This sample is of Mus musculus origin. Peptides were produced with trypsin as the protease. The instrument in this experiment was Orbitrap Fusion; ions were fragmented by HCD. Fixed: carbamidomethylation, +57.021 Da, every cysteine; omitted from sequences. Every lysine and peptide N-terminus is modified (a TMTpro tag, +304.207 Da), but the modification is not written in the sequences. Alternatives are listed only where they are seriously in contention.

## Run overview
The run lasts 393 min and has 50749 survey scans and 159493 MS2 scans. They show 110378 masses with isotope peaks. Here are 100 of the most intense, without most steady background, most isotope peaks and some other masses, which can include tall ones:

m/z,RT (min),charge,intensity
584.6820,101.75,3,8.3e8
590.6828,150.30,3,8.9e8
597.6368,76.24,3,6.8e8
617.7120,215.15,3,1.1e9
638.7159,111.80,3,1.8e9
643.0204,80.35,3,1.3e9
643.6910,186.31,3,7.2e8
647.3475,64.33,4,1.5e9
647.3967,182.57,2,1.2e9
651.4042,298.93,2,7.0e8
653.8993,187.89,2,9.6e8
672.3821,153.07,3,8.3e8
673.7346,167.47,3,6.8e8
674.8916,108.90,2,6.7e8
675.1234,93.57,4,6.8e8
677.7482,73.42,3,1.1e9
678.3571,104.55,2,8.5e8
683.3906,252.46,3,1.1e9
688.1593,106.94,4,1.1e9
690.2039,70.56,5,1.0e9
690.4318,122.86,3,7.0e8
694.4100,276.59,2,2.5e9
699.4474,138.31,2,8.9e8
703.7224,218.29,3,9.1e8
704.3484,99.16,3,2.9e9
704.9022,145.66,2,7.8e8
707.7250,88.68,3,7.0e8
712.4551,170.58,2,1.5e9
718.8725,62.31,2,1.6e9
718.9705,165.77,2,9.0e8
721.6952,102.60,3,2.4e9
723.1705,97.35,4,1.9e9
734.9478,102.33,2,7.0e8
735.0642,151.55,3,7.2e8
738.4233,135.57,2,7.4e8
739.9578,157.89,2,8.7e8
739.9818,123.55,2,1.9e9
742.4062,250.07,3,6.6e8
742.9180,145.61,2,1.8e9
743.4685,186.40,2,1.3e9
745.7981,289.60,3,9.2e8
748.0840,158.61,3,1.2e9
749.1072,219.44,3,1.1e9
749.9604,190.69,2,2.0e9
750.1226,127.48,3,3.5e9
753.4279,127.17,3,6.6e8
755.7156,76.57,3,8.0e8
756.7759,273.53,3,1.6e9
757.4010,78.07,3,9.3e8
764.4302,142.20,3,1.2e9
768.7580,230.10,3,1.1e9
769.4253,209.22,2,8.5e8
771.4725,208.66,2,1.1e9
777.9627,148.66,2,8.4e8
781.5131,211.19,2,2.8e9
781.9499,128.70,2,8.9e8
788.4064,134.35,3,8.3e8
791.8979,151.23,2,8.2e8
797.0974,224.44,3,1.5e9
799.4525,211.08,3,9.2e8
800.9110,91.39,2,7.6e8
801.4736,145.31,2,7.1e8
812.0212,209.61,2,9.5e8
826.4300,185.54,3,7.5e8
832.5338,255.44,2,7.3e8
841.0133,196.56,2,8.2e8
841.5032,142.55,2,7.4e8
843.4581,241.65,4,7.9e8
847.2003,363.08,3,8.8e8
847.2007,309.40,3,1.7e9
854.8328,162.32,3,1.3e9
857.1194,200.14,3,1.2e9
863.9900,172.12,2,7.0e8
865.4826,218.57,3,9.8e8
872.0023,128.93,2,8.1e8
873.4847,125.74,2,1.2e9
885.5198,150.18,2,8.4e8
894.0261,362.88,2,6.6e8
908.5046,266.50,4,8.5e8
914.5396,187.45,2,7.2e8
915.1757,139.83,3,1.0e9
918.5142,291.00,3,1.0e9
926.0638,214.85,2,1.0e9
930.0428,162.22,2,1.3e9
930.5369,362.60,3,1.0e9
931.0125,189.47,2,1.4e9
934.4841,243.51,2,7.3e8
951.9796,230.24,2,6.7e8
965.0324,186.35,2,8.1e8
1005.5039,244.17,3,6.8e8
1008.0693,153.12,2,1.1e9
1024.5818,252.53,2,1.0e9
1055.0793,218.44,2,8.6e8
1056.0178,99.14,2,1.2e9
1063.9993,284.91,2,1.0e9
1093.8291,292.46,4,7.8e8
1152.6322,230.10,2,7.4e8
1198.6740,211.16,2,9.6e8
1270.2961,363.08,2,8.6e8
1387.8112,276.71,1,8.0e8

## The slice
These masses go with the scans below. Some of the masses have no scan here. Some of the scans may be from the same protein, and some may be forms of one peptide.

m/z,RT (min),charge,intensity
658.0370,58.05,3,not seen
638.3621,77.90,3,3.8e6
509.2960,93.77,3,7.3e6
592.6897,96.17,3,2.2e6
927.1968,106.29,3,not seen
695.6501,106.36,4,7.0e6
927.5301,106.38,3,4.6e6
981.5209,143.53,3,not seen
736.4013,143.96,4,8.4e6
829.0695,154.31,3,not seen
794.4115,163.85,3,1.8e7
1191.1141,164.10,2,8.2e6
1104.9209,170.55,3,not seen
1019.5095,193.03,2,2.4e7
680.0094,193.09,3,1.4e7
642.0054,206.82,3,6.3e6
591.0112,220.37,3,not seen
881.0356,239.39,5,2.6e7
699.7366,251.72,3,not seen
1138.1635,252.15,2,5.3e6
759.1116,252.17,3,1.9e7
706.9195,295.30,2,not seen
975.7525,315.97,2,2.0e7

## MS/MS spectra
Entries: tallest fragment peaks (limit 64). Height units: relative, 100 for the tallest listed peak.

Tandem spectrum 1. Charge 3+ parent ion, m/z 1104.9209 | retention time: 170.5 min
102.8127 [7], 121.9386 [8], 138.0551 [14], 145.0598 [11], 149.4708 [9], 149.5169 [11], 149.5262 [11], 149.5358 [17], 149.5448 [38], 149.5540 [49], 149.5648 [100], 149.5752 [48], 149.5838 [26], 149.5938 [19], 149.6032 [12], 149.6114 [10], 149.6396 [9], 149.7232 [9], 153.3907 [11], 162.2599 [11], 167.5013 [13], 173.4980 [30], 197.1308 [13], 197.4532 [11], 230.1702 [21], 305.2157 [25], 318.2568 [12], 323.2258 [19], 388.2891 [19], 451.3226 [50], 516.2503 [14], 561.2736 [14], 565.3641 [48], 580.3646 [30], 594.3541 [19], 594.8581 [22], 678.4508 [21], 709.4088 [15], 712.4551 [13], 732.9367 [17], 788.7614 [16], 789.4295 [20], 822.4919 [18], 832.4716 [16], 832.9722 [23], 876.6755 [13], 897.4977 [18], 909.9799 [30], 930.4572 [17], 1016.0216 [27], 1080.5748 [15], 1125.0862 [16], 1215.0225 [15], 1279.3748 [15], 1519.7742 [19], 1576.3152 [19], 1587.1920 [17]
Identified fragments: y1 451.3226 | y2 580.3646 | y3 709.4088 | y4 822.4919 | y6 1080.5748 | y10 1519.7742 | b7^2 732.9367 | b9^2 832.9722 | b10^2 897.4977 | whole tag 305.2157
Ranked matches:
  EEQLKIDEAEPLNDEELEEK, 90%
Protein: SWI/SNF-related matrix-associated actin-dependent regulator of chromatin subfamily A member 5 (Smarca5, Q91ZW3)

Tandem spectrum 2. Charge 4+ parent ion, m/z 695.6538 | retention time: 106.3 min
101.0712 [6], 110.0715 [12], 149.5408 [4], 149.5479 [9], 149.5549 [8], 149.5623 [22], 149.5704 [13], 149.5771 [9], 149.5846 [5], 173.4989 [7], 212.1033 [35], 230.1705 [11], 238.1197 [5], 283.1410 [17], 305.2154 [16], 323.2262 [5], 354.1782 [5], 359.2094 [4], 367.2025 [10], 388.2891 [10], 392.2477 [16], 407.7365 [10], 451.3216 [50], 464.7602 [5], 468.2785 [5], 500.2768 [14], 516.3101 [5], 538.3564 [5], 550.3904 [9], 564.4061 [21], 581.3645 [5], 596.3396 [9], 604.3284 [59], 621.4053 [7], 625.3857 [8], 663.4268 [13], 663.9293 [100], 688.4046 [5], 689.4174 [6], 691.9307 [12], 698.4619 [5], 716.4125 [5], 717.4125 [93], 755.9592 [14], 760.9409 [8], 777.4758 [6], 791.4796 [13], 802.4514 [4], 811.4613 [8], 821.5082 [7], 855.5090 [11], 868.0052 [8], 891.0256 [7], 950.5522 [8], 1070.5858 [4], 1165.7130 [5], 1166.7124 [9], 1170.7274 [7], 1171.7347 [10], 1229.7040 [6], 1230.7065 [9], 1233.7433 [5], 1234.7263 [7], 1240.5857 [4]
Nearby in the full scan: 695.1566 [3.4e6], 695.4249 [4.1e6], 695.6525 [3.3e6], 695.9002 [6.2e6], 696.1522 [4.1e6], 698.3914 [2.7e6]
Identified fragments: y1 451.3216 | y2 564.4061 | y4 821.5082 | y5 950.5522 | y6^2 691.9307 | y7^2 755.9592 | y8^2 791.4796 | y9^2 855.5090 | y10^2 891.0256 | y13^3 688.4046 | b1 392.2477 | b3 604.3284 | b4 717.4125 | b8 1070.5858 | a4 689.4174 | internal-PNA 283.1410 | internal-PNAA 354.1782 | imm Q 101.0712 | whole tag 305.2154
Ranked matches:
  SPDLPNAAQAQKEEQLK, 90%
Protein: SWI/SNF-related matrix-associated actin-dependent regulator of chromatin subfamily A member 5 (Smarca5, Q91ZW3)

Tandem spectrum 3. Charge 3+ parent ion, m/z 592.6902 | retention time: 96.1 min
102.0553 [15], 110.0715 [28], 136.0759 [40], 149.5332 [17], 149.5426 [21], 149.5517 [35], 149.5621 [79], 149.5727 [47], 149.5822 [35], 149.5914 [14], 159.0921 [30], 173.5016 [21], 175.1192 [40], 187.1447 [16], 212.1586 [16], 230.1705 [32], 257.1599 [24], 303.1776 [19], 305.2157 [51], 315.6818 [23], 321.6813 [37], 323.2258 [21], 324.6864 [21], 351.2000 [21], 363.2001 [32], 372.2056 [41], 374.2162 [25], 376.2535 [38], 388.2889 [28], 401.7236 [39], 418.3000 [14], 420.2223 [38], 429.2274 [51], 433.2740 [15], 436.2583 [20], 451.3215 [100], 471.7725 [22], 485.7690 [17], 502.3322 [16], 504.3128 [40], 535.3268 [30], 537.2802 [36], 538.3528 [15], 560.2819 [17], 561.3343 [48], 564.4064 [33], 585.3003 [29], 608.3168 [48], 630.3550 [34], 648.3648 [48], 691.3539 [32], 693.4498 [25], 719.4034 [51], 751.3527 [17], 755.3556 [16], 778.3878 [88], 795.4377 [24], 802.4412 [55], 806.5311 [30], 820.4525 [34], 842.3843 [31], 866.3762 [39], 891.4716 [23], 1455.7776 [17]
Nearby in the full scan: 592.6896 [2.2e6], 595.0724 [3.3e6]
Identified fragments: y1 451.3215 | y2 564.4064 | y3 693.4498 | y4 806.5311 | b1 376.2535 | b2^2 257.1599 | b3^2 321.6813 | b4^2 372.2056 | b5^2 429.2274 | b6^2 485.7690 | b4-H2O^2 363.2001 | b5-H2O^2 420.2223 | imm E 102.0553 | imm H 110.0715 | whole tag 305.2157
Ranked matches:
  AHETNILEIK, 99%
Protein: Trafficking protein particle complex subunit 11 (Trappc11, B2RXC1)
Likely interfering peptide: AGAGSATLSM(ox)AYAGAR [z=3] - y1 175.1192 | y3 303.1776 | y4 374.2162 | b2 433.2740 | b3 504.3128 | y5 537.2802 | b4 561.3343 | y6 608.3168 | b5 648.3648 | b6 719.4034 | y7 755.3556 | b7 820.4525 | y8 842.3843

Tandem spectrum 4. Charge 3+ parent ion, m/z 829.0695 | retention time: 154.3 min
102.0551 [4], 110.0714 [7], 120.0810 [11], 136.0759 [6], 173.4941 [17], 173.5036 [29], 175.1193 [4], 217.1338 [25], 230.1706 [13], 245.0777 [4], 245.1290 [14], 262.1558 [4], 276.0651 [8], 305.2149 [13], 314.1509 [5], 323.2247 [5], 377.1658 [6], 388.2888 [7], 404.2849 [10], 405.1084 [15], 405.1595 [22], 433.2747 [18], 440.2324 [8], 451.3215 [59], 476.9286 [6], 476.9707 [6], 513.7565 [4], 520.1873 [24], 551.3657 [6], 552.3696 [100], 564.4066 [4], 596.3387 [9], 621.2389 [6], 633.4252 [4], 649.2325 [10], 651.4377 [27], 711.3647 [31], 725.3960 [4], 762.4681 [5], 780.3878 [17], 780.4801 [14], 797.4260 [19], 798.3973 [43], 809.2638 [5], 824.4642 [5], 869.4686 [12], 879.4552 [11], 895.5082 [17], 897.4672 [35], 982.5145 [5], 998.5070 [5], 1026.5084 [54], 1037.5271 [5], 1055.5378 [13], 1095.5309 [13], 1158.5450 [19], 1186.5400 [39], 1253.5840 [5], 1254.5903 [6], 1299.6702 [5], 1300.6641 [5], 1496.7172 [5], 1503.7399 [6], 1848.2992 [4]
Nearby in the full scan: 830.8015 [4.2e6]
Identified fragments: y1 451.3215 | y2 552.3696 | y3 651.4377 | y4 780.4801 | y5 895.5082 | y6 1055.5378 | y8 1299.6702 | b1 433.2747 | b2 596.3387 | b3 711.3647 | b4 798.3973 | b5 897.4672 | b6 1026.5084 | b7 1186.5400 | y3-H2O 633.4252 | y4-H2O 762.4681 | y6-H2O 1037.5271 | b4-H2O 780.3878 | b5-H2O 879.4552 | a5 869.4686 | a7 1158.5450 | internal-PF-CO 217.1338 | internal-DE 245.0777 | internal-PF 245.1290 | internal-CD 276.0651 | internal-CDE 405.1084 | internal-CPF 405.1595 | internal-PFCD 520.1873 | internal-PFCDE 649.2325 | imm E 102.0551 | imm F 120.0810 | imm Y 136.0759 | whole tag 305.2149 | y8 13C 1300.6641
Ranked matches:
  QYDSVECPFCDEVTK, 99%
Protein: Cyclin-dependent kinase 9 (Cdk9, Q99J95)

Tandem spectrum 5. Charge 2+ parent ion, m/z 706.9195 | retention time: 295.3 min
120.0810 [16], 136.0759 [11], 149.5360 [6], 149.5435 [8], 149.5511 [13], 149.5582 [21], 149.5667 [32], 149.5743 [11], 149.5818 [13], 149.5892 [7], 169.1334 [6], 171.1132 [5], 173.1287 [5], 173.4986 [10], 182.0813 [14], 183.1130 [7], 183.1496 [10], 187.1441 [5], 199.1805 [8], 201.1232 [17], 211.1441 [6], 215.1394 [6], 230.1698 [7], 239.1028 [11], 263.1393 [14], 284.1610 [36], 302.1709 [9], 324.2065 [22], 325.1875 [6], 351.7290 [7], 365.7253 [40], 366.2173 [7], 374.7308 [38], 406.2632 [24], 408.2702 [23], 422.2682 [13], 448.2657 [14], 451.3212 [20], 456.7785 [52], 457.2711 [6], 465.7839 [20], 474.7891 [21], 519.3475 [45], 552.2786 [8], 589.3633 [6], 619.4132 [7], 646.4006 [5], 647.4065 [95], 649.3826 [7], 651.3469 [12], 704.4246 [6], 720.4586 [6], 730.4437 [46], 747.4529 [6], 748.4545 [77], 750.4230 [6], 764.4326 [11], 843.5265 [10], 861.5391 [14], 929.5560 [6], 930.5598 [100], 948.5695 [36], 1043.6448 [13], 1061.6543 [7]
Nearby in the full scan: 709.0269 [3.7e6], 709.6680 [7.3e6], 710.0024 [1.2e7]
Identified fragments: y1 182.0813 | y2 239.1028 | b1 406.2632 | b2 519.3475 | b3 647.4065 | b4 748.4545 | b5 861.5391 | b6 948.5695 | b7 1061.6543 | b4-H2O 730.4437 | b5-H2O 843.5265 | b6-H2O 930.5598 | b7-H2O 1043.6448 | a3 619.4132 | a4 720.4586 | internal-LG 171.1132 | internal-IS-CO 173.1287 | internal-IS-H2O 183.1130 | internal-TI-CO 187.1441 | internal-IS 201.1232 | internal-TI 215.1394 | internal-TIS-H2O 284.1610 | internal-TIS 302.1709 | imm Y 136.0759
Ranked matches:
  TLQTISLLGY, 99%
Protein: SWI/SNF-related matrix-associated actin-dependent regulator of chromatin subfamily A member 5 (Smarca5, Q91ZW3)

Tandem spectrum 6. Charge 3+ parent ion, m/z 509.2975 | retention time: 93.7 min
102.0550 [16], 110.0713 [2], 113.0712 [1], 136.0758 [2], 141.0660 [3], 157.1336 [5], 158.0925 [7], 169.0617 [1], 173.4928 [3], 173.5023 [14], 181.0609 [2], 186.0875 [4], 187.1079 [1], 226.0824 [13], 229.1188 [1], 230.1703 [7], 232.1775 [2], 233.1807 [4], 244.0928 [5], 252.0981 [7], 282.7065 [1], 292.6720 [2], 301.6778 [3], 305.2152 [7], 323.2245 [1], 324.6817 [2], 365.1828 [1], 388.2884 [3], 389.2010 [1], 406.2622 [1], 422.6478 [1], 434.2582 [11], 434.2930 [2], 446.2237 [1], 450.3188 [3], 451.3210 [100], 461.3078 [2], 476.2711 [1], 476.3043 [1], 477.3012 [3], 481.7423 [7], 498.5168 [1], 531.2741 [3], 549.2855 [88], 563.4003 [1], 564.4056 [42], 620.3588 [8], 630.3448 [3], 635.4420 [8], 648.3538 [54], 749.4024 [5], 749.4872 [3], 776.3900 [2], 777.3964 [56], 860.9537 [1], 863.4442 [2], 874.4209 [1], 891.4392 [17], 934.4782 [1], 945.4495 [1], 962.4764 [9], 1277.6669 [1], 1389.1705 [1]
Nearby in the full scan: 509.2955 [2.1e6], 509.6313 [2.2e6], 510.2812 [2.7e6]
Identified fragments: y1 451.3210 | y2 564.4056 | y2^2 282.7065 | y3 635.4420 | y4 749.4872 | y1-NH3 434.2930 | b2-NH3 531.2741 | b5-NH3 874.4209 | internal-NA-CO 158.0925 | internal-NA 186.0875 | whole tag 305.2152
Ranked matches:
  QDTQNALK, 95%
Protein: Trafficking protein particle complex subunit 11 (Trappc11, B2RXC1)

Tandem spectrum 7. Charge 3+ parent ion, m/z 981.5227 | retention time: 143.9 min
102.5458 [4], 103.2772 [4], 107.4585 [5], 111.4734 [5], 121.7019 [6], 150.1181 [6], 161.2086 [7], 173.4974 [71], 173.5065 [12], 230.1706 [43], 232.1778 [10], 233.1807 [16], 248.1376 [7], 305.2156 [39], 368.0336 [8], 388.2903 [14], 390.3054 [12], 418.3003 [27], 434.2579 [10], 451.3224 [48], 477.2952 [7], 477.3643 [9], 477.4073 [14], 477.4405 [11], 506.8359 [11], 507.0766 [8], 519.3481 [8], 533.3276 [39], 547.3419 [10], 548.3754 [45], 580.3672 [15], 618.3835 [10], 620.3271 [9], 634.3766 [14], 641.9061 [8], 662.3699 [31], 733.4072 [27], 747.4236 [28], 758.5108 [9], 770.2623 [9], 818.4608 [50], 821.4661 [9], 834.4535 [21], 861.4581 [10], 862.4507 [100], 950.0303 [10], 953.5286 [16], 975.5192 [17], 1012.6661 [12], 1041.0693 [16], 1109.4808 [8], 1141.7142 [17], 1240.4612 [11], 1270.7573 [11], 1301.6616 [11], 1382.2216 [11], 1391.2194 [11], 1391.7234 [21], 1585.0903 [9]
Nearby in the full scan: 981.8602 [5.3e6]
Identified fragments: y1 451.3224 | y2 580.3672 | y3 1012.6661 | y3^2 506.8359 | y4 1141.7142 | y5 1270.7573 | y8^2 821.4661 | y12^2 1041.0693 | b1 418.3003 | b2 533.3276 | b3 662.3699 | b4 733.4072 | b5 862.4507 | b9 1301.6616 | a1 390.3054 | a3 634.3766 | a5 834.4535 | precursor-H2O^3 975.5192 | whole tag 305.2156
Ranked matches:
  IDEAEPLNDEELEEKEK, 99%
Protein: SWI/SNF-related matrix-associated actin-dependent regulator of chromatin subfamily A member 5 (Smarca5, Q91ZW3)

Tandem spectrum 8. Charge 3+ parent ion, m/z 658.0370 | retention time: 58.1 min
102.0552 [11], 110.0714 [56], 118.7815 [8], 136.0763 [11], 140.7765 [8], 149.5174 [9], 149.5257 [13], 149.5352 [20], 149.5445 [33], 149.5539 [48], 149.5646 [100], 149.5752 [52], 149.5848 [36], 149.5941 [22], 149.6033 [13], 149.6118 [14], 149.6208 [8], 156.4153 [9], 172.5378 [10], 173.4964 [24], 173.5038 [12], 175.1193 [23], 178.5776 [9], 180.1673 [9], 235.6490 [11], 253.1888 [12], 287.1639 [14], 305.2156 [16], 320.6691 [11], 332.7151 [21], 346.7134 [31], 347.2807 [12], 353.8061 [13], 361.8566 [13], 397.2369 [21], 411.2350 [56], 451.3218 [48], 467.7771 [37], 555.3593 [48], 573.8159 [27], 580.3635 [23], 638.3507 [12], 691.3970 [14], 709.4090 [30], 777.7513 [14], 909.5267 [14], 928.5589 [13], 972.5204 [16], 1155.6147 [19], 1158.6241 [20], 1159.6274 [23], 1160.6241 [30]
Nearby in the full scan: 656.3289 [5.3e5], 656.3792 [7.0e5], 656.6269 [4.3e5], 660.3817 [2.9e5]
Identified fragments: y1 451.3218 | y2 580.3635 | y3 709.4090 | y5 909.5267 | b2 555.3593 | b3^2 346.7134 | b4^2 411.2350 | b5^2 467.7771 | y3-H2O 691.3970 | b7-H2O^2 573.8159 | imm E 102.0552 | imm H 110.0714 | whole tag 305.2156
Ranked matches:
  LHHELETVEEK, 99%
Protein: Microtubule cross-linking factor 1 (Mtcl1, Q3UHU5)

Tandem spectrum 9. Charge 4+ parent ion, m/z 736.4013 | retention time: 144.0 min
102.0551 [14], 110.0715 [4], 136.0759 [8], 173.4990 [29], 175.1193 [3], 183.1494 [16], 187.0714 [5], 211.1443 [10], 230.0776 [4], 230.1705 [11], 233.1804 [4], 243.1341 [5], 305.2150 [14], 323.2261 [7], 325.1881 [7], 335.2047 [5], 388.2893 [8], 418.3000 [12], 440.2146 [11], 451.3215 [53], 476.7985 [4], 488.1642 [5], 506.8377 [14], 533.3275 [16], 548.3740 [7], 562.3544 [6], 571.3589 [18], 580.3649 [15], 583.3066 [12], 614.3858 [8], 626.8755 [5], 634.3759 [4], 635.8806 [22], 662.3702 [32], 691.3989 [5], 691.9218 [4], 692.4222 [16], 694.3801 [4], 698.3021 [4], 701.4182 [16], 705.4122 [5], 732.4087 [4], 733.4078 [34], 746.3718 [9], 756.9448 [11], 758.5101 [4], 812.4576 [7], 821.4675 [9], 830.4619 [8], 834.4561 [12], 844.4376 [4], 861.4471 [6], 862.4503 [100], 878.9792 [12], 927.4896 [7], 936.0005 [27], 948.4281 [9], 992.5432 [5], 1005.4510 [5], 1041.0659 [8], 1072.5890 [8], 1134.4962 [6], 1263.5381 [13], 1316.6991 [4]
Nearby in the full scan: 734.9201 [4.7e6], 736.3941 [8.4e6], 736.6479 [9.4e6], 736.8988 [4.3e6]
Same neutral mass as scan 7, at another charge and at about the same time. Recurring here: that scan's b3, b4, b5, y1, y2, y3^2, y8^2 and y12^2.
Identified fragments: y1 451.3215 | y2 580.3649 | y3^2 506.8377 | y4^2 571.3589 | y5^2 635.8806 | y6^2 692.4222 | y7^2 756.9448 | y8^2 821.4675 | y9^2 878.9792 | y10^2 936.0005 | y11^2 992.5432 | y12^2 1041.0659 | y12^3 694.3801 | b1 418.3000 | b2 533.3275 | b3 662.3702 | b4 733.4078 | b5 862.4503 | b7 1072.5890 | y2-H2O 562.3544 | y5-H2O^2 626.8755 | y8-H2O^2 812.4576 | y10-NH3^2 927.4896 | b5-H2O 844.4376 | a3 634.3759 | a4 705.4122 | a5 834.4561 | internal-PL-CO 183.1494 | internal-PL 211.1443 | internal-ND 230.0776 | internal-EL 243.1341 | internal-PLN 325.1881 | internal-PLND 440.2146 | internal-NDEE 488.1642 | internal-EEK 691.3989 | internal-PLNDEE 698.3021 | imm E 102.0551 | whole tag 305.2150
Ranked matches:
  IDEAEPLNDEELEEKEK, 90%
Protein: SWI/SNF-related matrix-associated actin-dependent regulator of chromatin subfamily A member 5 (Smarca5, Q91ZW3)

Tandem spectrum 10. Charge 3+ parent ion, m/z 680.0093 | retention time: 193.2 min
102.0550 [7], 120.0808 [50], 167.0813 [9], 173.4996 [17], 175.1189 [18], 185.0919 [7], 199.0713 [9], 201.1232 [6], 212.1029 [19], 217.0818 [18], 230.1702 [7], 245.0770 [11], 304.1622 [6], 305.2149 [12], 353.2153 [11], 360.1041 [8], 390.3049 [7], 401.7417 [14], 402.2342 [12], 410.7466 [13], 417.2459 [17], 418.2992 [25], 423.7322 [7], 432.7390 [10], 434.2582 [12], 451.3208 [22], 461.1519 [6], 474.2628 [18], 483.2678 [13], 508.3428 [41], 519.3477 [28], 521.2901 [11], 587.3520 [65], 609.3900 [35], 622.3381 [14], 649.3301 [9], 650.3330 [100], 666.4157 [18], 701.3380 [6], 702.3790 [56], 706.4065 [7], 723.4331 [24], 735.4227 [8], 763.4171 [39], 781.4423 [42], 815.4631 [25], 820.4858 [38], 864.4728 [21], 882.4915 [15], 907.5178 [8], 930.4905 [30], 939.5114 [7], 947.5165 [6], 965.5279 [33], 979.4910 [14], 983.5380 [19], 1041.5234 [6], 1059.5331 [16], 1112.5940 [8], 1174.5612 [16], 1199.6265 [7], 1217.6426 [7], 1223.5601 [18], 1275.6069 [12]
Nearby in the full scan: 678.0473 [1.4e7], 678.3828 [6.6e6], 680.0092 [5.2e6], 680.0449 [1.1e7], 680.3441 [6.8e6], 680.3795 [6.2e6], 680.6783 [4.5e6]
Identified fragments: y1 175.1189 | y2 304.1622 | y3 417.2459 | y5 587.3520 | y6 702.3790 | y7 815.4631 | y8 930.4905 | y9 1059.5331 | y10 1174.5612 | y11 1275.6069 | b1 434.2582 | b2 521.2901 | b3 650.3330 | b4 763.4171 | b5 864.4728 | b6 979.4910 | b8 1223.5601 | y9-H2O 1041.5234 | a3 622.3381 | a4 735.4227 | internal-SE-H2O 199.0713 | internal-SE 217.0818 | internal-DE 245.0770 | internal-DED 360.1041 | internal-TDED 461.1519 | imm E 102.0550 | whole tag 305.2149
Ranked matches:
  ESEITDEDIDGILER, 99%
Protein: SWI/SNF-related matrix-associated actin-dependent regulator of chromatin subfamily A member 5 (Smarca5, Q91ZW3)
Likely interfering peptide: LTFDTTFSPNTGK [z=3] - y1 451.3208 | y2 508.3428 | b2 519.3477 | y3 609.3900 | b3 666.4157 | y4 723.4331 | b4 781.4423 | y5 820.4858 | b5 882.4915 | y6 907.5178 | b6 983.5380 | b8 1217.6426

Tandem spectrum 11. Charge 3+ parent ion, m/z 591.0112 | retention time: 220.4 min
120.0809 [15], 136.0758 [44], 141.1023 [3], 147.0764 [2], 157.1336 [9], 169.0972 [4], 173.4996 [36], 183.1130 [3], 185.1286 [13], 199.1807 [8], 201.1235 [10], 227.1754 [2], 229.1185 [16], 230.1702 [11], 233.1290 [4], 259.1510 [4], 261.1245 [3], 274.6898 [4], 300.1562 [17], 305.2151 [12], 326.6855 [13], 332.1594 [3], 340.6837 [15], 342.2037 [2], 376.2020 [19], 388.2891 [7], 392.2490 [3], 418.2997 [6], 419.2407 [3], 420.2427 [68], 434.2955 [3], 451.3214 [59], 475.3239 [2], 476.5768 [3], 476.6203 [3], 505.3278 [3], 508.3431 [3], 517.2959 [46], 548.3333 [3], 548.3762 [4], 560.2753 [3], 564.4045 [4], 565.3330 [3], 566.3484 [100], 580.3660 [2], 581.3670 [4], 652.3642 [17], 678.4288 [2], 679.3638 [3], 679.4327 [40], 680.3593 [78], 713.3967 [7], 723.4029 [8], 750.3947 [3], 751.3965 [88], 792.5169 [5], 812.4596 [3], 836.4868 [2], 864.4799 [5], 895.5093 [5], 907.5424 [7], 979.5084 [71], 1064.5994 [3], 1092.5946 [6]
Identified fragments: y1 451.3214 | y2 566.3484 | y3 679.4327 | y4 792.5169 | y5 907.5424 | b1 420.2427 | b2 517.2959 | b3 680.3593 | b4 751.3965 | b5 864.4799 | b6 979.5084 | b7 1092.5946 | y1-NH3 434.2955 | y2-H2O 548.3333 | a1 392.2490 | a3 652.3642 | a4 723.4029 | a5 836.4868 | a7 1064.5994 | internal-AL-CO 157.1336 | internal-AL 185.1286 | internal-LI-CO 199.1807 | internal-LD-CO 201.1235 | internal-LI 227.1754 | internal-LD 229.1185 | internal-PY-CO 233.1290 | internal-PY 261.1245 | internal-ALD 300.1562 | internal-PYA 332.1594 | internal-LDL 342.2037 | internal-PYALD 560.2753 | imm Y 136.0758 | whole tag 305.2151
Ranked matches:
  DPYALDLIDK, 99%
Protein: Cyclin-dependent kinase 9 (Cdk9, Q99J95)

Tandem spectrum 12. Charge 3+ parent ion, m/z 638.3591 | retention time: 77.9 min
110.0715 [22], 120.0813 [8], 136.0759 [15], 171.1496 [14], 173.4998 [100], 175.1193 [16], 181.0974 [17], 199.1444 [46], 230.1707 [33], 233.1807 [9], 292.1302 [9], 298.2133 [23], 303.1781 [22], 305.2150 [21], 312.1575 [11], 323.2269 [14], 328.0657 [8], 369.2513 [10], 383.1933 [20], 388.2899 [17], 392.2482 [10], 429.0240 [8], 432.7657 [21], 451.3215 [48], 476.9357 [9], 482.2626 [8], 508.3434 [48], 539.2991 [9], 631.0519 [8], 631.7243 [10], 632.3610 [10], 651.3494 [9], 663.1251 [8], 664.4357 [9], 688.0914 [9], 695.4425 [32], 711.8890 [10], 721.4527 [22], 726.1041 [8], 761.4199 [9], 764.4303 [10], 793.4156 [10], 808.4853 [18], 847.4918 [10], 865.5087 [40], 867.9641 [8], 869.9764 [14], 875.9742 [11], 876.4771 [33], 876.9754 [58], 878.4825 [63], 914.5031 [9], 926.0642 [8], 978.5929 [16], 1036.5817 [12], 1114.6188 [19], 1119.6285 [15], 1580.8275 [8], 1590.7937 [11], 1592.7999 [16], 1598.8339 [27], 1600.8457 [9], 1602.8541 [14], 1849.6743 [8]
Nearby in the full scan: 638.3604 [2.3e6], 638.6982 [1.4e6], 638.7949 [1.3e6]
Identified fragments: y1 175.1193 | y2 303.1781 | y4^2 432.7657 | y6 1036.5817 | y9^2 711.8890 | y10^2 761.4199 | b1 392.2482 | b3 651.3494 | b4 764.4303 | y4-NH3 847.4918 | precursor-H2O^3 632.3610 | whole tag 305.2150
Ranked matches:
  SVCLIGDKEQR, 90%
Protein: SWI/SNF-related matrix-associated actin-dependent regulator of chromatin subfamily A member 5 (Smarca5, Q91ZW3)

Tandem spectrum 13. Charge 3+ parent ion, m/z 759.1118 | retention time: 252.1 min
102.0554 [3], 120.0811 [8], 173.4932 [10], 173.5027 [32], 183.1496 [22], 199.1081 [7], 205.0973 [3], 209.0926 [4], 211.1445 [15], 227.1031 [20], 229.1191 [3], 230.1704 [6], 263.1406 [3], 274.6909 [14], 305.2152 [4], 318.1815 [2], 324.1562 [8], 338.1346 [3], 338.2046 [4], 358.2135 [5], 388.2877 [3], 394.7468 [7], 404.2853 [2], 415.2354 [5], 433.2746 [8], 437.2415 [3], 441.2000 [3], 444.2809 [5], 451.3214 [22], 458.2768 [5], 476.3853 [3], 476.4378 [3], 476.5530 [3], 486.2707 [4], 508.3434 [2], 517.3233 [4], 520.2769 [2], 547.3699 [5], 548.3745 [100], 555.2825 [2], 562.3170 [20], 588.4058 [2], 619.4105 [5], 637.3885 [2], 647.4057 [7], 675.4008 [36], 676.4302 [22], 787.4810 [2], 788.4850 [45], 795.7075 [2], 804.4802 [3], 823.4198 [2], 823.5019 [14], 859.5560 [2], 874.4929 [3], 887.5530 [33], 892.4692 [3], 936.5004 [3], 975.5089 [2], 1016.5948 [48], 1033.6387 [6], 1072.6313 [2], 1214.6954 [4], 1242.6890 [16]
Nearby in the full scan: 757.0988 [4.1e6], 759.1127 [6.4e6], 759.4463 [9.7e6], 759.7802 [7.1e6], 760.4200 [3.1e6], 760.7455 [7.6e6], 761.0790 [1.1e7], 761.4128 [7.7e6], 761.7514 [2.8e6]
Identified fragments: y1 451.3214 | y2 548.3745 | y2^2 274.6909 | y3 619.4105 | y4 676.4302 | y5 823.5019 | y7 1033.6387 | y7^2 517.3233 | b1 433.2746 | b2 562.3170 | b3 675.4008 | b4 788.4850 | b5 887.5530 | b6 1016.5948 | b8 1242.6890 | a3 647.4057 | a5 859.5560 | a8 1214.6954 | internal-PL-CO 183.1496 | internal-EP-CO 199.1081 | internal-FG 205.0973 | internal-EP-H2O 209.0926 | internal-PL 211.1445 | internal-EP 227.1031 | internal-VE 229.1191 | internal-LFG 318.1815 | internal-PEP 324.1562 | internal-PLF 358.2135 | internal-PLFG 415.2354 | internal-PEPL 437.2415 | internal-PLFGA 486.2707 | imm E 102.0554 | imm F 120.0811 | whole tag 305.2152
Ranked matches:
  QEILVEPEPLFGAPK, 99%
Protein: UBX domain-containing protein 7 (Ubxn7, G5E8R8)

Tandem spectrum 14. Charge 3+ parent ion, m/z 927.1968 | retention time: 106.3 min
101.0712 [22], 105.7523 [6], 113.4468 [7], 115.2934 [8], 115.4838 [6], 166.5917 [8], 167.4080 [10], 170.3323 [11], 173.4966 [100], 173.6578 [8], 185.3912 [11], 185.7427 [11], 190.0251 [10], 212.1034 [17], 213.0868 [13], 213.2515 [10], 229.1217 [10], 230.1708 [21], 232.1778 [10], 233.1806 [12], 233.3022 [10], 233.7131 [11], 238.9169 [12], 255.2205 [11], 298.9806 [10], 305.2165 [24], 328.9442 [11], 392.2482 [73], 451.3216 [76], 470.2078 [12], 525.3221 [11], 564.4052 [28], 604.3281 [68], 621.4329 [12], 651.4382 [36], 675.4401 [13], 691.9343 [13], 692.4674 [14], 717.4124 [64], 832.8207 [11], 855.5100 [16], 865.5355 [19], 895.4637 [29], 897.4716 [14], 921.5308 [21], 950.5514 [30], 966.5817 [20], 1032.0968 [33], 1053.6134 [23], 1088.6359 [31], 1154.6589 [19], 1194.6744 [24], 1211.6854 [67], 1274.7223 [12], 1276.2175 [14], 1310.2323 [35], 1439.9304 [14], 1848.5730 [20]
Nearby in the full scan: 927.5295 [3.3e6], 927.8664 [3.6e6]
The same neutral mass as scan 2, in a different charge state and at about the same time. The peaks in common include that scan's b1, b3, b4, y1, y2, y5, y6^2 and y9^2.
Identified fragments: y1 451.3216 | y2 564.4052 | y3 692.4674 | y5 950.5514 | y6^2 691.9343 | y9^2 855.5100 | y13^2 1032.0968 | y14^2 1088.6359 | y16^2 1194.6744 | b1 392.2482 | b3 604.3281 | b4 717.4124 | y3-NH3 675.4401 | precursor-NH3^3 921.5308 | imm Q 101.0712 | whole tag 305.2165
Ranked matches:
  SPDLPNAAQAQKEEQLK, 99%
Protein: SWI/SNF-related matrix-associated actin-dependent regulator of chromatin subfamily A member 5 (Smarca5, Q91ZW3)

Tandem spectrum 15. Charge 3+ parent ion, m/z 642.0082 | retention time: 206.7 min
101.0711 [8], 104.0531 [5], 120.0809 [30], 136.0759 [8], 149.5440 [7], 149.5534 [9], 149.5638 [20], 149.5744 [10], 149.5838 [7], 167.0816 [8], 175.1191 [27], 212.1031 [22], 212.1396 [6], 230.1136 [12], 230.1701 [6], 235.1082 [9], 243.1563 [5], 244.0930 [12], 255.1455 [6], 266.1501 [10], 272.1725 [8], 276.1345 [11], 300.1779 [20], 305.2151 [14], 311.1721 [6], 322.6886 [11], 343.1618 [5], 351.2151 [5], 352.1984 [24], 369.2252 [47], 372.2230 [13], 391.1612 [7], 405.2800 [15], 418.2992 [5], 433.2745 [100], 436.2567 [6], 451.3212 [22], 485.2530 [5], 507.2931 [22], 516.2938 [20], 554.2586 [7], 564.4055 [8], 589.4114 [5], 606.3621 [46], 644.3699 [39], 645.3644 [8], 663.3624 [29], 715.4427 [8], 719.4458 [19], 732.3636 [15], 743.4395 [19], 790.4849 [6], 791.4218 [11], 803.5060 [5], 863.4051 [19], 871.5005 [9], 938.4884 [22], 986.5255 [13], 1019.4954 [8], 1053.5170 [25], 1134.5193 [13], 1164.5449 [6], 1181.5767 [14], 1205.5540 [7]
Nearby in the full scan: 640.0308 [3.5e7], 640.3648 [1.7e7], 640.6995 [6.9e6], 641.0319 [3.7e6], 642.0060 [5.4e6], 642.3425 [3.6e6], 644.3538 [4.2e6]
Identified fragments: y1 175.1191 | y2 272.1725 | y3 369.2252 | y4 516.2938 | y5 663.3624 | y6 791.4218 | y7 938.4884 | y8 1053.5170 | y9 1181.5767 | b1 433.2745 | b3 644.3699 | b4 743.4395 | b5 871.5005 | b6 986.5255 | y2-NH3 255.1455 | y3-H2O 351.2151 | y3-NH3 352.1984 | y9-NH3 1164.5449 | a1 405.2800 | a4 715.4427 | internal-PN 212.1031 | internal-QD 244.0930 | internal-FQ 276.1345 | internal-PNV 311.1721 | internal-VQD 343.1618 | internal-QDF 391.1612 | internal-PNVQD 554.2586 | imm Q 101.0711 | imm F 120.0809 | whole tag 305.2151
Ranked matches:
  QPNVQDFQFFPPR, 99%
Protein: SWI/SNF-related matrix-associated actin-dependent regulator of chromatin subfamily A member 5 (Smarca5, Q91ZW3) (or a close relative)

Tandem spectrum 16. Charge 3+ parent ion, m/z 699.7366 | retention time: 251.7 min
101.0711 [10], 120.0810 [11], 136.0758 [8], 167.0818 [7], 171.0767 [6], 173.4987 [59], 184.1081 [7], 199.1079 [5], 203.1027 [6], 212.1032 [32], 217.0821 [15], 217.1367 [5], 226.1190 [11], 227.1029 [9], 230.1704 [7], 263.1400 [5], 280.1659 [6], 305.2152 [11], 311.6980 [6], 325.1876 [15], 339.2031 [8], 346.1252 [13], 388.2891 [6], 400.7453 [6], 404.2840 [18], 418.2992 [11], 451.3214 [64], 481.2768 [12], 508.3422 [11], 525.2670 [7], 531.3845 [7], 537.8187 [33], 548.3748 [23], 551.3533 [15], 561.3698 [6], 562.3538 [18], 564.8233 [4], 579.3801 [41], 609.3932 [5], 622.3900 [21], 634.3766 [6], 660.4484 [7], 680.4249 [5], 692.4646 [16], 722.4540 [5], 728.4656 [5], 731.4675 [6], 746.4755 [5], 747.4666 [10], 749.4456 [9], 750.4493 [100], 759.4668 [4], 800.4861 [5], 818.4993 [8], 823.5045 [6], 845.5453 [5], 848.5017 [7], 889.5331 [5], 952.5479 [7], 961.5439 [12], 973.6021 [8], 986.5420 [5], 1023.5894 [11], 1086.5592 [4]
Identified fragments: y1 451.3214 | y2 579.3801 | y3 692.4646 | y4 823.5045 | y5 952.5479 | y6 1023.5894 | b1 404.2840 | b2 551.3533 | b3 622.3900 | b4 750.4493 | b6 961.5439 | y2-H2O 561.3698 | y2-NH3 562.3538 | a4 722.4540 | internal-PN-CO 184.1081 | internal-PN 212.1032 | internal-QP 226.1190 | internal-PNL 325.1876 | internal-PNLAE 525.2670 | imm Q 101.0711 | imm F 120.0810 | whole tag 305.2152
Ranked matches:
  VFAQPNLAEMIQK, 99%
Protein: Sphingomyelin phosphodiesterase 4 (Smpd4, Q6ZPR5)

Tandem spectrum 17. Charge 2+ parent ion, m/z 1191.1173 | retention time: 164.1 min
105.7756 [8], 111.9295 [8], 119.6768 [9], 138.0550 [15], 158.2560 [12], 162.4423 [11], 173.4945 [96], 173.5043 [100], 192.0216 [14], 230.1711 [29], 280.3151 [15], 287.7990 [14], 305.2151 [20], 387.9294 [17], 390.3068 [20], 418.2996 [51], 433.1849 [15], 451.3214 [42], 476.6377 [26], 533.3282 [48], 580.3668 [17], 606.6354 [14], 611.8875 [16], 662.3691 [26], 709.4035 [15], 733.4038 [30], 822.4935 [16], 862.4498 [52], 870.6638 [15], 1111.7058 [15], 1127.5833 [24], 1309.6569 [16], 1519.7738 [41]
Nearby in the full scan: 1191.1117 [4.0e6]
Relative to scan 7, this peptide measures about 561.33 Da lighter. Shared peaks include scan 7's b1, b2, b3, b4, b5, y1 and y2.
Identified fragments: y1 451.3214 | y2 580.3668 | y3 709.4035 | y4 822.4935 | y8 1309.6569 | y10 1519.7738 | b1 418.2996 | b2 533.3282 | b3 662.3691 | b4 733.4038 | b5 862.4498 | a1 390.3068 | whole tag 305.2151
Ranked matches:
  IDEAEPLNDEELEEK, 99%
Protein: SWI/SNF-related matrix-associated actin-dependent regulator of chromatin subfamily A member 5 (Smarca5, Q91ZW3)

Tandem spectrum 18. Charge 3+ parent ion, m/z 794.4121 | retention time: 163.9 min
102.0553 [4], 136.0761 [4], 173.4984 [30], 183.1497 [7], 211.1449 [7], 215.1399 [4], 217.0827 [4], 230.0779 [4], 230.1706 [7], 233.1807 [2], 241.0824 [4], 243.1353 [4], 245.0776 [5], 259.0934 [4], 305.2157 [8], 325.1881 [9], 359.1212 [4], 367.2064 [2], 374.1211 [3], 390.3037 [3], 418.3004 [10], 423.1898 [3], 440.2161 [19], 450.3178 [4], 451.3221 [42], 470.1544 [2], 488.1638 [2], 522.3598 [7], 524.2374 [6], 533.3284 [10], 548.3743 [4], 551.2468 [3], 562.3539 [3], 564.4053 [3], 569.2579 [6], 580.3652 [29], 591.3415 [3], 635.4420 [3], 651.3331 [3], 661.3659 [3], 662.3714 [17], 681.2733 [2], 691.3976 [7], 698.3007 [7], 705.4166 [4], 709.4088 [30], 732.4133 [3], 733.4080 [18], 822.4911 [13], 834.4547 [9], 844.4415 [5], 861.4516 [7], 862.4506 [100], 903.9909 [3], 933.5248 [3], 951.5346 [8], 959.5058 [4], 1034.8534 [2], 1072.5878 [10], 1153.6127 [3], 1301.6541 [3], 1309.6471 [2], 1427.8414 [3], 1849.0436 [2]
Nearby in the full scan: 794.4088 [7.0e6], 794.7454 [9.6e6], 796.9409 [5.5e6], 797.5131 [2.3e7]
The same neutral mass as scan 17, in a different charge state and at about the same time. Recurring here: that scan's b3, b4, b5, y1, y2, y3, y4 and y8.
Identified fragments: y1 451.3221 | y2 580.3652 | y3 709.4088 | y4 822.4911 | y5 951.5346 | y8 1309.6471 | b1 418.3004 | b2 533.3284 | b3 662.3714 | b4 733.4080 | b5 862.4506 | b6 959.5058 | b7 1072.5878 | b9 1301.6541 | y2-H2O 562.3539 | y3-H2O 691.3976 | y5-H2O 933.5248 | b5-H2O 844.4415 | a1 390.3037 | a4 705.4166 | a5 834.4547 | internal-PL-CO 183.1497 | internal-PL 211.1449 | internal-EL-CO 215.1399 | internal-DE-CO 217.0827 | internal-ND 230.0779 | internal-EE-H2O 241.0824 | internal-EL 243.1353 | internal-DE 245.0776 | internal-EE 259.0934 | internal-PLN 325.1881 | internal-NDE 359.1212 | internal-DEE 374.1211 | internal-PLND 440.2161 | internal-NDEE 488.1638 | internal-PLNDE 569.2579 | internal-PLNDEE 698.3007 | imm E 102.0553 | whole tag 305.2157
Ranked matches:
  IDEAEPLNDEELEEK, 99%
Protein: SWI/SNF-related matrix-associated actin-dependent regulator of chromatin subfamily A member 5 (Smarca5, Q91ZW3)

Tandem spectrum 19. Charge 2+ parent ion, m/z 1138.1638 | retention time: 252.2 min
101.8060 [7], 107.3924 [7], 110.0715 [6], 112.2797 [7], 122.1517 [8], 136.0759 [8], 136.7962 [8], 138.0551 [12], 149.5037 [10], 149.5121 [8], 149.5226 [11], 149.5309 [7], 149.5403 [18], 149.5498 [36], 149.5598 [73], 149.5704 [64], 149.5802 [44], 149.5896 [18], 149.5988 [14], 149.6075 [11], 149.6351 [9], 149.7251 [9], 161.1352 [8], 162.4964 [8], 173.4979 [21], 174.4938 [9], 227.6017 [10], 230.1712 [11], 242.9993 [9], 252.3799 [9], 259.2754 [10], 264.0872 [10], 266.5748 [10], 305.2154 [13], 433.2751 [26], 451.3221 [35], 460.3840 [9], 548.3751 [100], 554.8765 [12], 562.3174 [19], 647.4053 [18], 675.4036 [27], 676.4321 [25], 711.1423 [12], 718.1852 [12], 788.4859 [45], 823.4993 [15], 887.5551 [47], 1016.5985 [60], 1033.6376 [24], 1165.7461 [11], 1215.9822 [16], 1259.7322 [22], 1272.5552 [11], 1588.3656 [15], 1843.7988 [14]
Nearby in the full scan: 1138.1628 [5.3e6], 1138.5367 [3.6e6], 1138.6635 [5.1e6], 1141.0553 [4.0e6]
Same neutral mass as scan 13, at another charge and at about the same time. Recurring here: that scan's b4, b5, b6, y1, y2, y4, y5 and y7.
Identified fragments: y1 451.3221 | y2 548.3751 | y4 676.4321 | y5 823.4993 | y7 1033.6376 | y9 1259.7322 | b1 433.2751 | b2 562.3174 | b3 675.4036 | b4 788.4859 | b5 887.5551 | b6 1016.5985 | a3 647.4053 | whole tag 305.2154
Ranked matches:
  QEILVEPEPLFGAPK, 99%
Protein: UBX domain-containing protein 7 (Ubxn7, G5E8R8)

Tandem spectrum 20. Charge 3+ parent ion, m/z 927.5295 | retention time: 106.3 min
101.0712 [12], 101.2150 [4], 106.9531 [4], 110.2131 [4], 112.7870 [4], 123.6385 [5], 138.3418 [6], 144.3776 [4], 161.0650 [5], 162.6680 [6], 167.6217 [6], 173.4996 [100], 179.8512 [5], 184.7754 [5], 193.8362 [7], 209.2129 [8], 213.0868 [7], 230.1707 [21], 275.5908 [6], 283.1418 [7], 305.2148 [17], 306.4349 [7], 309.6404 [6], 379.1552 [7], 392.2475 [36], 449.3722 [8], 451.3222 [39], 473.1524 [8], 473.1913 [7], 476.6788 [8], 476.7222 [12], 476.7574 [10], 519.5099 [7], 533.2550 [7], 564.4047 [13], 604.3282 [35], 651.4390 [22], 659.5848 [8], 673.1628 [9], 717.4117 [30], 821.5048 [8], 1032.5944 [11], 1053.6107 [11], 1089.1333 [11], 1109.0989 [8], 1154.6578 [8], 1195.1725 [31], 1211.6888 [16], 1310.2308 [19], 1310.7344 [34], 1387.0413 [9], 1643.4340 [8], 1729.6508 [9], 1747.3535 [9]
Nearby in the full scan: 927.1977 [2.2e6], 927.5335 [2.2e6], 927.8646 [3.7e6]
Identified fragments: y1 451.3222 | y2 564.4047 | y4 821.5048 | y13^2 1032.5944 | y14^2 1089.1333 | y16^2 1195.1725 | b1 392.2475 | b3 604.3282 | b4 717.4117 | b15^2 1109.0989 | imm Q 101.0712 | whole tag 305.2148
Ranked matches:
  SPDLPN(deam)AAQAQKEEQLK, 25%
  SPDLPNAAQ(deam)AQKEEQLK, 20%
  SPDLPNAAQAQ(deam)KEEQLK, 15%
The peaks do not settle the modification site.
Protein: SWI/SNF-related matrix-associated actin-dependent regulator of chromatin subfamily A member 5 (Smarca5, Q91ZW3), if the peptide is right

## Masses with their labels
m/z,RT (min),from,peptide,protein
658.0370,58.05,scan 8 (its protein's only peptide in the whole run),LHHELETVEEK,Mtcl1 (rests on one peptide)
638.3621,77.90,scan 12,SVCLIGDKEQR,Smarca5
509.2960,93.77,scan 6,QDTQNALK,Trappc11
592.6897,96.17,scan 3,AHETNILEIK,Trappc11
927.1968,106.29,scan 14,SPDLPNAAQAQKEEQLK,Smarca5
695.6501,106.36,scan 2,SPDLPNAAQAQKEEQLK,Smarca5
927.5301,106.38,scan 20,SPDLPN(deam)AAQAQKEEQLK (only a guess),"Smarca5, if the peptide is right"
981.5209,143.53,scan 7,IDEAEPLNDEELEEKEK,Smarca5
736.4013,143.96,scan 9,IDEAEPLNDEELEEKEK,Smarca5
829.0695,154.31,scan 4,QYDSVECPFCDEVTK,Cdk9
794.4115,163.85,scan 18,IDEAEPLNDEELEEK,Smarca5
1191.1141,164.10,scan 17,IDEAEPLNDEELEEK,Smarca5
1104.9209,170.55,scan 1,EEQLKIDEAEPLNDEELEEK,Smarca5
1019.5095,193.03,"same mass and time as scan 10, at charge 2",ESEITDEDIDGILER,Smarca5
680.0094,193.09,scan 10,ESEITDEDIDGILER,Smarca5
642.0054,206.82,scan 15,QPNVQDFQFFPPR,Smarca5 (or a close relative)
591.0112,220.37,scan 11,DPYALDLIDK,Cdk9
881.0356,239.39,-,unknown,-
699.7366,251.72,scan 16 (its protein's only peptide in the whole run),VFAQPNLAEMIQK,Smpd4 (rests on one peptide)
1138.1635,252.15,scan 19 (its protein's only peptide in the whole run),QEILVEPEPLFGAPK,Ubxn7 (rests on one peptide)
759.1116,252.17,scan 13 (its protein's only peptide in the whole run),QEILVEPEPLFGAPK,Ubxn7 (rests on one peptide)
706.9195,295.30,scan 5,TLQTISLLGY,Smarca5
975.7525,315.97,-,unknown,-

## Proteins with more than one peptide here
- Scans 1, 2, 5, 7, 9, 10, 12, 14, 15, 17 and 18: 8 peptides of SWI/SNF-related matrix-associated actin-dependent regulator of chromatin subfamily A member 5 (Smarca5, Q91ZW3). These scans cover residues 211-220, 256-266, 665-679, 767-779 and 802-835 of its 1051 residues. 1 of the peptides could also come from a close relative. Scan 20 may belong here too.
- Scans 3 and 6: 2 peptides of Trafficking protein particle complex subunit 11 (Trappc11, B2RXC1). These scans cover residues 238-245 and 259-268 of its 1133 residues.
- Scans 4 and 11: 2 peptides of Cyclin-dependent kinase 9 (Cdk9, Q99J95). These scans cover residues 4-18 and 285-294 of its 372 residues.